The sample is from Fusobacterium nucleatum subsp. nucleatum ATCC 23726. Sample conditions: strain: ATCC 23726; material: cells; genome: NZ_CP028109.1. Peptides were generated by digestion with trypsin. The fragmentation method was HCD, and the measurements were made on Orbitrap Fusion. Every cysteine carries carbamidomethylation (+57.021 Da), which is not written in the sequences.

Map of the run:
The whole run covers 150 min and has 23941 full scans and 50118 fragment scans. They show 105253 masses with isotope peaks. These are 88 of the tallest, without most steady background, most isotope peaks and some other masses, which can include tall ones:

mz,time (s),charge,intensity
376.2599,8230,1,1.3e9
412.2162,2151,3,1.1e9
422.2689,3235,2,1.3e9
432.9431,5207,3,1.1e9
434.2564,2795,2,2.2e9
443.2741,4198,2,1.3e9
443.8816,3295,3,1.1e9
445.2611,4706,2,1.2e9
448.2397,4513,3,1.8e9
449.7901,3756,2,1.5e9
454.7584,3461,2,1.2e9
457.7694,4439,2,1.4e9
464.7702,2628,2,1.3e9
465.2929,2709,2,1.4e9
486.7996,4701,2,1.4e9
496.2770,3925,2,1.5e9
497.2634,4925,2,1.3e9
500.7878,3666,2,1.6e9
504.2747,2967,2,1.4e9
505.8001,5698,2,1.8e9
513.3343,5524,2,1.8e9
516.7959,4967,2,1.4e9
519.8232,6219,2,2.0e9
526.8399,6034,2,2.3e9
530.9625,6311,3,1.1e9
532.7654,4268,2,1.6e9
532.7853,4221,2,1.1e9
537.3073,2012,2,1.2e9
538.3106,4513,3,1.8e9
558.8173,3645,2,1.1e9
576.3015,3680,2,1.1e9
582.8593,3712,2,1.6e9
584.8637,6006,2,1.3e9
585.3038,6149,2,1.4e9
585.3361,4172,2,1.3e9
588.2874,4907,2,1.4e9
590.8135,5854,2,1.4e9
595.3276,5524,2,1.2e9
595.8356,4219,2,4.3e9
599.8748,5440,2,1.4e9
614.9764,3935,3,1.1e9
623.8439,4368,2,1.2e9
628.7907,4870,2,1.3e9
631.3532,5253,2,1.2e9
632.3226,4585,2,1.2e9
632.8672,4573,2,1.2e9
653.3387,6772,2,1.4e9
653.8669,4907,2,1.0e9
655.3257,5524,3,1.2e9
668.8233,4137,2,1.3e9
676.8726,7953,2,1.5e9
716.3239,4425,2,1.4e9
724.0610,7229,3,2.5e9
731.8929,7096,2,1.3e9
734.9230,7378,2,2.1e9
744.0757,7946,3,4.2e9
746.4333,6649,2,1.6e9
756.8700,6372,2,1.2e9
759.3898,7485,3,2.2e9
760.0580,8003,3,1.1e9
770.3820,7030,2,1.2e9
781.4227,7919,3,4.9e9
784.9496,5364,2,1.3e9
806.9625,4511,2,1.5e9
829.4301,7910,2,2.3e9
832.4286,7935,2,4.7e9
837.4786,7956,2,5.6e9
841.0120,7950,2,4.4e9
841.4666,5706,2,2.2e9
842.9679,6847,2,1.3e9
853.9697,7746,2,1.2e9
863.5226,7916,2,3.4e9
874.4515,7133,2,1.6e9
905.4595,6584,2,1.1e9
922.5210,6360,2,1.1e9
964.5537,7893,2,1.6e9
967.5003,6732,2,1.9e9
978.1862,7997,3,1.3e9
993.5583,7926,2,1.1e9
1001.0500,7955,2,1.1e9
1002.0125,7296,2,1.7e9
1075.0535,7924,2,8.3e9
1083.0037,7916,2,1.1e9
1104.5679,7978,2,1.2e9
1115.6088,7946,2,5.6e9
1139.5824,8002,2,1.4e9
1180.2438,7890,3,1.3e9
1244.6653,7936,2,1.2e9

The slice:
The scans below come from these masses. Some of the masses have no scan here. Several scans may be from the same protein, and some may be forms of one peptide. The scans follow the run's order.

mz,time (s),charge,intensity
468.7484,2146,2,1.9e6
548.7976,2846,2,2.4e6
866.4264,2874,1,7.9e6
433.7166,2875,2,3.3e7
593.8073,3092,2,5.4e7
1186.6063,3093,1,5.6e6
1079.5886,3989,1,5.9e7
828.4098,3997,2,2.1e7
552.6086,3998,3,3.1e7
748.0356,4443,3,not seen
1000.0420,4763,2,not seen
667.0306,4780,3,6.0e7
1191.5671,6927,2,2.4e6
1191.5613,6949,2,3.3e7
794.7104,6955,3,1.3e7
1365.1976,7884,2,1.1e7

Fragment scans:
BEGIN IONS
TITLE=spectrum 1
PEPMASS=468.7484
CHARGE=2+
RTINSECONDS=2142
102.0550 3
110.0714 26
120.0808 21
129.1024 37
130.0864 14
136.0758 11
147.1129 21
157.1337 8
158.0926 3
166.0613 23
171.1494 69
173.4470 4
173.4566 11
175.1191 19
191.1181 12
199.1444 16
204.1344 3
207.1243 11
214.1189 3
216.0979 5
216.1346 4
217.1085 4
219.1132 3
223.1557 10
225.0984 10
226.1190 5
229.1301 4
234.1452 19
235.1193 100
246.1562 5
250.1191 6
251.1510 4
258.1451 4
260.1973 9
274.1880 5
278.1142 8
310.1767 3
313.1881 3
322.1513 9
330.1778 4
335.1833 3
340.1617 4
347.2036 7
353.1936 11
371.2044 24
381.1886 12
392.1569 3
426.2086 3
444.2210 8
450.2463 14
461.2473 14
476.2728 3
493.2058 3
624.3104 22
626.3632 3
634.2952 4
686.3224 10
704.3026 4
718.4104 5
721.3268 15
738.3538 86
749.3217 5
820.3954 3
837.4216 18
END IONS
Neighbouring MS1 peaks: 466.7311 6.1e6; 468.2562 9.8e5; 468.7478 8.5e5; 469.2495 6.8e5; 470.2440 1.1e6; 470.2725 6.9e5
Peak identities: 738.3538 [y6], 171.1494 [a2], 624.3104 [y5], 175.1191 [y1], 837.4216 [y7], 199.1444 [b2], 721.3268 [y6-17], 461.2473 [y4], 136.0758 [Imm-Y], 444.2210 [y4-17], 347.2036 [y3], 246.1562 [y2], 330.1778 [y3-17], 229.1301 [y2-17], 158.0926 [y1-17], 313.1881 [b3], 820.3954 [y7-17], 392.1569 [internal NYN], 493.2058 [internal NYNT]
Call: VVNYNTAR
How sure: 99%
From: Uncharacterized protein (HMPREF0397_2104, D5RFW9)

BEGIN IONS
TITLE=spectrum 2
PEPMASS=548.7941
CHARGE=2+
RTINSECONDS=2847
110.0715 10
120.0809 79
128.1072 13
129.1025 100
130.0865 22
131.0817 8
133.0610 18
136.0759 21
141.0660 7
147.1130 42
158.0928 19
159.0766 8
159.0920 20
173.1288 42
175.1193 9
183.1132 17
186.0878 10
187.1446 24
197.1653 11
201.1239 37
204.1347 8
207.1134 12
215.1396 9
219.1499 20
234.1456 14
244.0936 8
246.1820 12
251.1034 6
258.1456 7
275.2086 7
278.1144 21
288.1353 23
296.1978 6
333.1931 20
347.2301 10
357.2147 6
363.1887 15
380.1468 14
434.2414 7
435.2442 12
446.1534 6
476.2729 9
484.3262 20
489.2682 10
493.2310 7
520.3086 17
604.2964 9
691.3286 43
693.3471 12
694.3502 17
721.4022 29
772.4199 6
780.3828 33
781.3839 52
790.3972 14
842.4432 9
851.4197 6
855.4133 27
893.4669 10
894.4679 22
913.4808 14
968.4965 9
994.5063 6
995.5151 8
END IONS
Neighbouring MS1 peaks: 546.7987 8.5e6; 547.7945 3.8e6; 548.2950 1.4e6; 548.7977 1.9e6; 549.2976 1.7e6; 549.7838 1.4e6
Peak identities: 129.1025 [y1-18], 120.0809 [Imm-F], 147.1130 [y1], 855.4133 [y8], 130.0865 [y1-17], 246.1820 [y2], 968.4965 [y9], 851.4197 [b8]
Call: KICSSGAFVK
How sure: 70%
Alternatives: something unlisted - 30%
From: SWIM zinc finger domain-containing protein (PSR69_02815, A0AAX3MC39), if the peptide is right

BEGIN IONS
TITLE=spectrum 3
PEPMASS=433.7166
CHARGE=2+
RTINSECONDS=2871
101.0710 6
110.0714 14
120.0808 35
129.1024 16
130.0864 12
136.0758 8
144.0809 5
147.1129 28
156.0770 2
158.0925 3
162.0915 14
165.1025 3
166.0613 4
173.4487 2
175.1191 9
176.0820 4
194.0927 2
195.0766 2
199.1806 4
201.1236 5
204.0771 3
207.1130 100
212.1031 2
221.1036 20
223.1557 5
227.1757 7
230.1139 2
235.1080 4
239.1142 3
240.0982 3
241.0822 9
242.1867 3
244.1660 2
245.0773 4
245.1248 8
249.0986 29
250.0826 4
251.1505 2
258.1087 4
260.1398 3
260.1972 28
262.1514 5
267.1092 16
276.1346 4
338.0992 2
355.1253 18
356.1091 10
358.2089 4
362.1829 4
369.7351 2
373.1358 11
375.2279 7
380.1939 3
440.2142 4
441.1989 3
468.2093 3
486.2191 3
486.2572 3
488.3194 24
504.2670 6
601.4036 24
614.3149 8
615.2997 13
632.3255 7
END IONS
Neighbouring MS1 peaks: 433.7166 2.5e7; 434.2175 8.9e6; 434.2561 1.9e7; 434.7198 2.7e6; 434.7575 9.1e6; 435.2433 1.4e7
Peak identities: 207.1130 [a2], 120.0808 [Imm-F], 147.1129 [y1], 260.1972 [y2], 355.1253 [internal QED-18], 129.1024 [y1-18], 615.2997 [y5-17], 130.0864 [y1-17], 373.1358 [internal QED], 614.3149 [y5-18], 632.3255 [y5], 375.2279 [y3], 101.0710 [Imm-Q], 504.2670 [y4], 235.1080 [b2], 258.1087 [internal QE], 276.1346 [internal FQ], 245.0773 [internal ED], 486.2191 [internal QEDI], 486.2572 [y4-18], 242.1867 [y2-18], 240.0982 [internal QE-18], 230.1139 [internal QE-28]
Call: SFQEDIK
How sure: 99%
From: Peptidase, S41 family (ctpA, D5RD53)

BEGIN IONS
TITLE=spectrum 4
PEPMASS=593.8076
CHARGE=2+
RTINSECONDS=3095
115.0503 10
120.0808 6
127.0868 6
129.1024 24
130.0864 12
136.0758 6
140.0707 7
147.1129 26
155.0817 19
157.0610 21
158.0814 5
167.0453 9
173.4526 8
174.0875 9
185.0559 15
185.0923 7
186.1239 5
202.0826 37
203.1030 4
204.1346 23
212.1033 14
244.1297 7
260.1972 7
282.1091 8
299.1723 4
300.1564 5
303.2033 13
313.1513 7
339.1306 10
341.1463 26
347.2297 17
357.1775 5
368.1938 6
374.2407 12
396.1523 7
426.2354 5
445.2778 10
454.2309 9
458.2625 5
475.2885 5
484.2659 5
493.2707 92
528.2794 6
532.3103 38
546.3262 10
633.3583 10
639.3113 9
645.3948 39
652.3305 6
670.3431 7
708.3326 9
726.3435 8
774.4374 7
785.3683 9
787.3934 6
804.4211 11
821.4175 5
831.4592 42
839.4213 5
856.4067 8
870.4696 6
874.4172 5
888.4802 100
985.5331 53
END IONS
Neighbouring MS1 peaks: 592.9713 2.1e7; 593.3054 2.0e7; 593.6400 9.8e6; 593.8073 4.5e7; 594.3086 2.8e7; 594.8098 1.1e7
Peak identities: 888.4802 [y9], 493.2707 [y10^2+], 985.5331 [y10], 831.4592 [y8], 645.3948 [y6], 532.3103 [y5], 202.0826 [b2], 147.1129 [y1], 341.1463 [internal PGGE], 129.1024 [y1-18], 155.0817 [internal PG], 347.2297 [y3], 185.0559 [b2-17], 212.1033 [internal NP], 130.0864 [y1-17], 339.1306 [b4-17], 115.0503 [internal GG], 174.0875 [a2], 454.2309 [internal PGGEL], 282.1091 [b3-17], 774.4374 [y7], 260.1972 [y2], 396.1523 [b5-17], 127.0868 [internal PG-28], 870.4696 [y9-18], 357.1775 [internal GGEL], 300.1564 [internal GEL], 458.2625 [y4-17], 475.2885 [y4], 484.2659 [y10-18^2+], 299.1723 [internal LGQ]
Call: SNPGGELGQSIK
How sure: 99%
From: Peptidase, S41 family (ctpA, D5RD53)
Probable co-eluting peptide: ETTDKLDAVGNSTAAVGK (3+), giving 204.1346 [y2], 303.2033 [y3], 374.2407 [y4], 445.2778 [y5], 546.3262 [y6], 633.3583 [y7], 804.4211 [y9], 874.4172 [b8]

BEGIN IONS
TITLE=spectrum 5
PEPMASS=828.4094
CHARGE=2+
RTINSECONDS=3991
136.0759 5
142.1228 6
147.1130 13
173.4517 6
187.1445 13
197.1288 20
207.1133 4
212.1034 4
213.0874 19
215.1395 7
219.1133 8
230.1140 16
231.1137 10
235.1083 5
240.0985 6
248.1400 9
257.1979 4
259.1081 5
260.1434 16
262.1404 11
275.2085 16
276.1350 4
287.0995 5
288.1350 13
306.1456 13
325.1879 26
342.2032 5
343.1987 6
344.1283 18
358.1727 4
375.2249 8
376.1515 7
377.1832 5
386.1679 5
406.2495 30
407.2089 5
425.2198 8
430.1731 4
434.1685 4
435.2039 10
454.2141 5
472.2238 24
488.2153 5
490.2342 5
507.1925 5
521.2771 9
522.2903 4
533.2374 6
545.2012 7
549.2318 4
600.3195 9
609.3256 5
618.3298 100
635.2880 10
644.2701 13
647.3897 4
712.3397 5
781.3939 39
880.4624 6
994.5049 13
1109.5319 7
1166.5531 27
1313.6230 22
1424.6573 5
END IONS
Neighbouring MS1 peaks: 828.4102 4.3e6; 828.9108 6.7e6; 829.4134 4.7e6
Peak identities: 618.3298 [y5], 781.3939 [y6], 406.2495 [y3], 1166.5531 [y10], 325.1879 [b3-18], 472.2238 [internal PDMK], 1313.6230 [y11], 197.1288 [b2-18], 213.0874 [internal PD], 344.1283 [internal PDM], 260.1434 [internal MK], 230.1140 [internal TQ], 275.2085 [y2], 147.1130 [y1], 994.5049 [y8], 187.1445 [a2], 248.1400 [internal QF-28], 600.3195 [y5-18], 521.2771 [y4], 215.1395 [b2], 376.1515 [internal YPD], 1109.5319 [y9], 880.4624 [y7], 343.1987 [b3], 287.0995 [internal GDN], 377.1832 [internal TQF], 712.3397 [y12-18^2+], 136.0759 [Imm-Y], 386.1679 [internal GDNV], 507.1925 [internal YPDM], 1424.6573 [y12-17], 276.1350 [internal QF], 257.1979 [y2-18], 434.1685 [internal FGDN], 212.1034 [internal TQ-18]
Call: LTQFGDNVYPDMKK
How sure: 99%
From: Peptidase, S41 family (ctpA, D5RD53)

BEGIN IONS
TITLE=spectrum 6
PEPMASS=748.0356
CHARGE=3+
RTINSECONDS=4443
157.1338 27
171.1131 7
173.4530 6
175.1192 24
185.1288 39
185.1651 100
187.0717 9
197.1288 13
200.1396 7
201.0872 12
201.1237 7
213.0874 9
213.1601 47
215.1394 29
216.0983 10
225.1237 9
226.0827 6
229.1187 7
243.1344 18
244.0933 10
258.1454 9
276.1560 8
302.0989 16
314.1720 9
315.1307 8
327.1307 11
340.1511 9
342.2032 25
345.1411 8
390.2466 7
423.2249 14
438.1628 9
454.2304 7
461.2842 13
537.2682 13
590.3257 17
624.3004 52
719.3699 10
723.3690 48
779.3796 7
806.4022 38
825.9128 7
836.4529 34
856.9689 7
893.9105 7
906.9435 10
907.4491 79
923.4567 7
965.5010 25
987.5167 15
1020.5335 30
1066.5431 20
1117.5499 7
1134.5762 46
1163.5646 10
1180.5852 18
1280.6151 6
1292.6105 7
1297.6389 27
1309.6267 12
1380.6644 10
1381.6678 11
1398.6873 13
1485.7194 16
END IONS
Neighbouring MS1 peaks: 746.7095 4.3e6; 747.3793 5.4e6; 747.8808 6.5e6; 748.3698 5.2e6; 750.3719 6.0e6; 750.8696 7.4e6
Peak identities: 185.1651 [a2], 907.4491 [y8], 213.1601 [b2], 1134.5762 [y10], 806.4022 [y7], 1020.5335 [y9], 215.1394 [internal LT], 1297.6389 [y11], 342.2032 [b3], 175.1192 [y1], 243.1344 [internal IE], 590.3257 [y5], 302.0989 [internal DGE], 1485.7194 [y13], 197.1288 [internal LT-18], 1398.6873 [y12], 461.2842 [y4], 201.0872 [internal EA], 1381.6678 [y12-17], 719.3699 [y6], 225.1237 [internal IE-18], 187.0717 [internal GE], 390.2466 [y3], 229.1187 [internal ID], 1117.5499 [y10-17], 201.1237 [internal ID-28], 893.9105 [y16^2+], 454.2304 [y8^2+], 1280.6151 [y11-17]
Call: VIEIDGESTYNLTSEEASKR as its M+1 isotope
How sure: 95%
From: Peptidase, S41 family (ctpA, D5RD53)

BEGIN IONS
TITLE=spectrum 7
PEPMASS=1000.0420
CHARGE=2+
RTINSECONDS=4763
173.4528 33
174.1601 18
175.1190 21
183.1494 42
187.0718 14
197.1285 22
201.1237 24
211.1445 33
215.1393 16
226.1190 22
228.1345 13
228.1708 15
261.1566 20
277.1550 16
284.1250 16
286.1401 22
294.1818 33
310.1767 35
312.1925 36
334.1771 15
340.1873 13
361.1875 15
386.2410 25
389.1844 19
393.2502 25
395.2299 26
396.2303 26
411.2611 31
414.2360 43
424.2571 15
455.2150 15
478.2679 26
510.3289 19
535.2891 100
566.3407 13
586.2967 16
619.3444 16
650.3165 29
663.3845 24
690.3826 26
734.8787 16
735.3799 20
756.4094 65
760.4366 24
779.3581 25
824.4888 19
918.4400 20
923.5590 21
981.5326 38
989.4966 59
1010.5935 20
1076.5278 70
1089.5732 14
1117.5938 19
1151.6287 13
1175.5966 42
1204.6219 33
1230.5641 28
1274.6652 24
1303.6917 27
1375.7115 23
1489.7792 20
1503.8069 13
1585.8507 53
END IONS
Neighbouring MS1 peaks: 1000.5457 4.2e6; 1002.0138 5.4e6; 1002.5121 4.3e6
Peak identities: 535.2891 [y5], 1076.5278 [y10], 989.4966 [y9], 1585.8507 [y15], 414.2360 [b4], 1175.5966 [y11], 312.1925 [internal PLT], 310.1767 [y2], 294.1818 [internal PLT-18], 211.1445 [b2-17], 411.2611 [internal PLTV], 650.3165 [y6], 478.2679 [y4], 386.2410 [a4], 779.3581 [y7], 1274.6652 [y12], 1375.7115 [y13], 286.1401 [internal VGE], 226.1190 [internal GPA], 923.5590 [b9], 1010.5935 [b10], 389.1844 [internal GPAY], 510.3289 [internal PLTVV], 824.4888 [b8], 284.1250 [internal GEP], 455.2150 [internal PIED], 228.1708 [b2], 340.1873 [internal EPL], 1503.8069 [b15-18]
Call: KVGEPLTVVSPIEDGPAYK
How sure: 99%
From: Peptidase, S41 family (ctpA, D5RD53)

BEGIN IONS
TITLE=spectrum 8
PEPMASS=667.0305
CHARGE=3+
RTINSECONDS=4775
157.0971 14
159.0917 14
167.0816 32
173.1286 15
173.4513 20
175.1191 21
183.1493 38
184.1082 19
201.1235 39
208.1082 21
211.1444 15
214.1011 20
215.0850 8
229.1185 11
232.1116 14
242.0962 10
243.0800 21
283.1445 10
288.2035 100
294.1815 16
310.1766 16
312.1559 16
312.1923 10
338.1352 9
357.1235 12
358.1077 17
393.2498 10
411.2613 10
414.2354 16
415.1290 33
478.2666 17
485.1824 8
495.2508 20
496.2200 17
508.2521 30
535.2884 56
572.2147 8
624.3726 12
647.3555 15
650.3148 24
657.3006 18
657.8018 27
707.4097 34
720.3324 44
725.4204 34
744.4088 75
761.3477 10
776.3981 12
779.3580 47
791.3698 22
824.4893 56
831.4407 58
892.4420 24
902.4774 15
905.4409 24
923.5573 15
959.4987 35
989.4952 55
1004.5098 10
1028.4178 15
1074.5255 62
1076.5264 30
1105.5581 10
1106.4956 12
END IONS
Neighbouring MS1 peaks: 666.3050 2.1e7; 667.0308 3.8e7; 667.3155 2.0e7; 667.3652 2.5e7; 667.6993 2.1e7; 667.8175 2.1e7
The same neutral mass as scan 7, at another charge and at about the same time. Recurring here: that scan's b9, y2, y4, y5, y6, y7, y9 and y10.
Peak identities: 824.4893 [b8], 535.2884 [y5], 989.4952 [y9], 779.3580 [y7], 725.4204 [b7], 707.4097 [b7-18], 1076.5264 [y10], 892.4420 [y8], 650.3148 [y6], 495.2508 [y9^2+], 478.2666 [y4], 294.1815 [internal PLT-18], 414.2354 [b4], 310.1766 [y2], 211.1444 [b2-17], 923.5573 [b9], 624.3726 [b6], 312.1923 [internal PLT], 761.3477 [y7-18], 411.2613 [internal PLTV]
Call: KVGEPLTVVSPIEDGPAYK
How sure: 99%
From: Peptidase, S41 family (ctpA, D5RD53)
Probable co-eluting peptide: QMDGASPMLDLR (2+), giving 175.1191 [y1], 288.2035 [y2], 647.3555 [y5], 744.4088 [y6], 831.4407 [y7], 902.4774 [y8], 959.4987 [y9], 1074.5255 [y10]

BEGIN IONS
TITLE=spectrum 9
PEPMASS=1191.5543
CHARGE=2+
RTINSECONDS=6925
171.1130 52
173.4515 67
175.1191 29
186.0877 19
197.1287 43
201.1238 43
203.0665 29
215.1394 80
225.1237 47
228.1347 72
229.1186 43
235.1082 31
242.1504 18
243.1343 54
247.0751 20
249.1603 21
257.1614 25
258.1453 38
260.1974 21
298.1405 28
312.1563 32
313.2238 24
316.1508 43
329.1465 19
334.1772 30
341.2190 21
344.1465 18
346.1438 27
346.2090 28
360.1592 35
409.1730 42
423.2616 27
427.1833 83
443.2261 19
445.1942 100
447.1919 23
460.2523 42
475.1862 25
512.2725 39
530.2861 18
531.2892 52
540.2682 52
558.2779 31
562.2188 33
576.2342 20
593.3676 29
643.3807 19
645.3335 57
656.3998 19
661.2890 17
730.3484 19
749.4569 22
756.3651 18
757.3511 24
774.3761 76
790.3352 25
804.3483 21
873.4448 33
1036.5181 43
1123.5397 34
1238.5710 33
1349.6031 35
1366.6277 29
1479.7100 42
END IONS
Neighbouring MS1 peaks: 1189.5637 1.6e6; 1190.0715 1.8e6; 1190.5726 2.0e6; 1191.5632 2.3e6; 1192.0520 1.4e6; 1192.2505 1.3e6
Peak identities: 445.1942 [b4], 427.1833 [b4-18], 215.1394 [a2], 774.3761 [y7], 645.3335 [y6], 243.1343 [b2], 540.2682 [b5-18], 531.2892 [y5], 225.1237 [b2-18], 229.1186 [internal DI], 1036.5181 [y9], 201.1238 [internal IS], 316.1508 [internal ISD], 1479.7100 [y13], 460.2523 [y4], 258.1453 [y2-17], 360.1592 [internal DIM], 1349.6031 [y12-17], 1123.5397 [y10], 1238.5710 [y11], 873.4448 [y8], 312.1563 [b3-18], 558.2779 [b5], 1366.6277 [y12], 203.0665 [internal SD], 298.1405 [internal ISD-18], 346.2090 [y3], 346.1438 [internal MDV], 257.1614 [y2-18], 475.1862 [internal DIMD], 757.3511 [y7-17], 447.1919 [internal SDIM], 341.2190 [internal VIQ], 804.3483 [b7], 247.0751 [internal MD], 186.0877 [internal NA], 443.2261 [y4-17], 530.2861 [a5], 242.1504 [internal IQ], 756.3651 [y7-18]
Call: EISDIMDVIQDSYVENANAQK
How sure: 90%
From: Peptidase, S41 family (ctpA, D5RD53)

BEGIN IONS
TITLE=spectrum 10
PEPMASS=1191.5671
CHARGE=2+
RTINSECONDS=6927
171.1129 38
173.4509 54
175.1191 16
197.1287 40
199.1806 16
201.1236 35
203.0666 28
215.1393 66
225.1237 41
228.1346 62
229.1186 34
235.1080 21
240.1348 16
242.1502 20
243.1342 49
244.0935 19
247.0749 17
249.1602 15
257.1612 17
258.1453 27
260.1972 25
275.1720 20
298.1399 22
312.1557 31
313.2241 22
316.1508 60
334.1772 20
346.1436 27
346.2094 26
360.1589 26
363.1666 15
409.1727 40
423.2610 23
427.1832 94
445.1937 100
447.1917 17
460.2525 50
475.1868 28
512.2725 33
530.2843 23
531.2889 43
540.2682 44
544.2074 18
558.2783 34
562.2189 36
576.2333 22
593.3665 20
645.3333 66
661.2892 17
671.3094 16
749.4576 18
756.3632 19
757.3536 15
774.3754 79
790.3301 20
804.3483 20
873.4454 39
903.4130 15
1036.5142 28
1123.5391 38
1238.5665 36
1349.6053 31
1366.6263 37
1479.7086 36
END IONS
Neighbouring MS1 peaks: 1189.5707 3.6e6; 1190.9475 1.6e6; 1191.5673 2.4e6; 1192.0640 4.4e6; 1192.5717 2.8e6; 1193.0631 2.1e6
Same precursor as scan 9 and at about the same time. Recurring here: that scan's y6, y7, y8, y9, y10, y11, y12 and y13.
Peak identities: 445.1937 [b4], 427.1832 [b4-18], 774.3754 [y7], 215.1393 [a2], 645.3333 [y6], 316.1508 [internal ISD], 460.2525 [y4], 243.1342 [b2], 540.2682 [b5-18], 531.2889 [y5], 225.1237 [b2-18], 873.4454 [y8], 1123.5391 [y10], 1366.6263 [y12], 1479.7086 [y13], 1238.5665 [y11], 201.1236 [internal IS], 558.2783 [b5], 229.1186 [internal DI], 1349.6053 [y12-17], 312.1557 [b3-18], 1036.5142 [y9], 203.0666 [internal SD], 475.1868 [internal DIMD], 258.1453 [y2-17], 346.1436 [internal MDV], 346.2094 [y3], 360.1589 [internal DIM], 530.2843 [a5], 298.1399 [internal ISD-18], 804.3483 [b7], 275.1720 [y2], 242.1502 [internal IQ], 756.3632 [y7-18], 244.0935 [internal QD], 447.1917 [internal SDIM], 247.0749 [internal MD], 257.1612 [y2-18], 671.3094 [b6-18], 757.3536 [y7-17], 903.4130 [b8]
Call: EISDIMDVIQDSYVENANAQK
How sure: 99%
From: Peptidase, S41 family (ctpA, D5RD53)

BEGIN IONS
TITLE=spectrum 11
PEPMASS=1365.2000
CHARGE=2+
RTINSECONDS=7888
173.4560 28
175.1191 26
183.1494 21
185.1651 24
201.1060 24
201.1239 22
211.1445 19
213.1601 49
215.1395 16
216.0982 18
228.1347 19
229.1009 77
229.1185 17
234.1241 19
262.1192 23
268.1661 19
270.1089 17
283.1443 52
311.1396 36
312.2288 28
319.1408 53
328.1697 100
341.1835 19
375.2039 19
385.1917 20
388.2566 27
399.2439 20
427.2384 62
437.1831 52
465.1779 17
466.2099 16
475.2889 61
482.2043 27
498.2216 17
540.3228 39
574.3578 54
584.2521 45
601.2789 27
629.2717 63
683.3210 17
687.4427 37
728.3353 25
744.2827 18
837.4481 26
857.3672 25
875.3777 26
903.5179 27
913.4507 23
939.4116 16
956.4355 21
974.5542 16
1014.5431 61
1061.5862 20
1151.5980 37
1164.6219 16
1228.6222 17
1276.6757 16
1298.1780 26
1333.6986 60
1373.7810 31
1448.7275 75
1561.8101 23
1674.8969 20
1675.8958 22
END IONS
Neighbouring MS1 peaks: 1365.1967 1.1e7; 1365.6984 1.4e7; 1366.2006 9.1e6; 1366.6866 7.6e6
Peak identities: 328.1697 [internal PMV], 629.2717 [b5], 427.2384 [internal PMVV], 475.2889 [y5], 1333.6986 [y15], 574.3578 [y6], 319.1408 [internal FGN], 283.1443 [a2], 540.3228 [internal PMVVL], 687.4427 [y7], 311.1396 [b2], 312.2288 [internal VVL], 903.5179 [y9], 388.2566 [y4], 601.2789 [a5], 482.2043 [b4], 857.3672 [b7], 956.4355 [b8], 1061.5862 [y11], 216.0982 [internal GSA], 465.1779 [b4-17], 974.5542 [y10], 1276.6757 [y14], 466.2099 [internal FGNF], 939.4116 [b8-17]
Call: YFGNFPMVVLINGGSASASEIVSGALK as its M+1 isotope
How sure: 90%

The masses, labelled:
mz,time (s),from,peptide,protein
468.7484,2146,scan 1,VVNYNTAR,Uncharacterized protein (D5RFW9)
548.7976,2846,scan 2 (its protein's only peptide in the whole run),KICSSGAFVK (uncertain),"SWIM zinc finger domain-containing protein (A0AAX3MC39), if the peptide is right (rests on one peptide)"
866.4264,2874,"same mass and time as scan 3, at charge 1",SFQEDIK,ctpA
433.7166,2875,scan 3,SFQEDIK,ctpA
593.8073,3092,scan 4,SNPGGELGQSIK,ctpA
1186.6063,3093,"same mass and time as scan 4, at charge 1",SNPGGELGQSIK,ctpA
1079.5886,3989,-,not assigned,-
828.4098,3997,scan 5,LTQFGDNVYPDMKK,ctpA
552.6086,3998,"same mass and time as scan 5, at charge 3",LTQFGDNVYPDMKK,ctpA
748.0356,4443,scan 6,VIEIDGESTYNLTSEEASKR as its M+1 isotope,ctpA
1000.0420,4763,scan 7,KVGEPLTVVSPIEDGPAYK,ctpA
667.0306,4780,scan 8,KVGEPLTVVSPIEDGPAYK,ctpA
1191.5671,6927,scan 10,EISDIMDVIQDSYVENANAQK,ctpA
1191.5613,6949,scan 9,EISDIMDVIQDSYVENANAQK,ctpA
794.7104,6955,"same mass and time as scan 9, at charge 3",EISDIMDVIQDSYVENANAQK,ctpA
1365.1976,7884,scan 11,YFGNFPMVVLINGGSASASEIVSGALK as its M+1 isotope,-

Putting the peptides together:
- Scans 3, 4, 5, 6, 7, 8, 9 and 10: 6 peptides of Peptidase, S41 family (ctpA, D5RD53). These scans cover residues 38-58, 106-112, 125-143, 152-171, 221-234 and 253-264 of its 439 residues.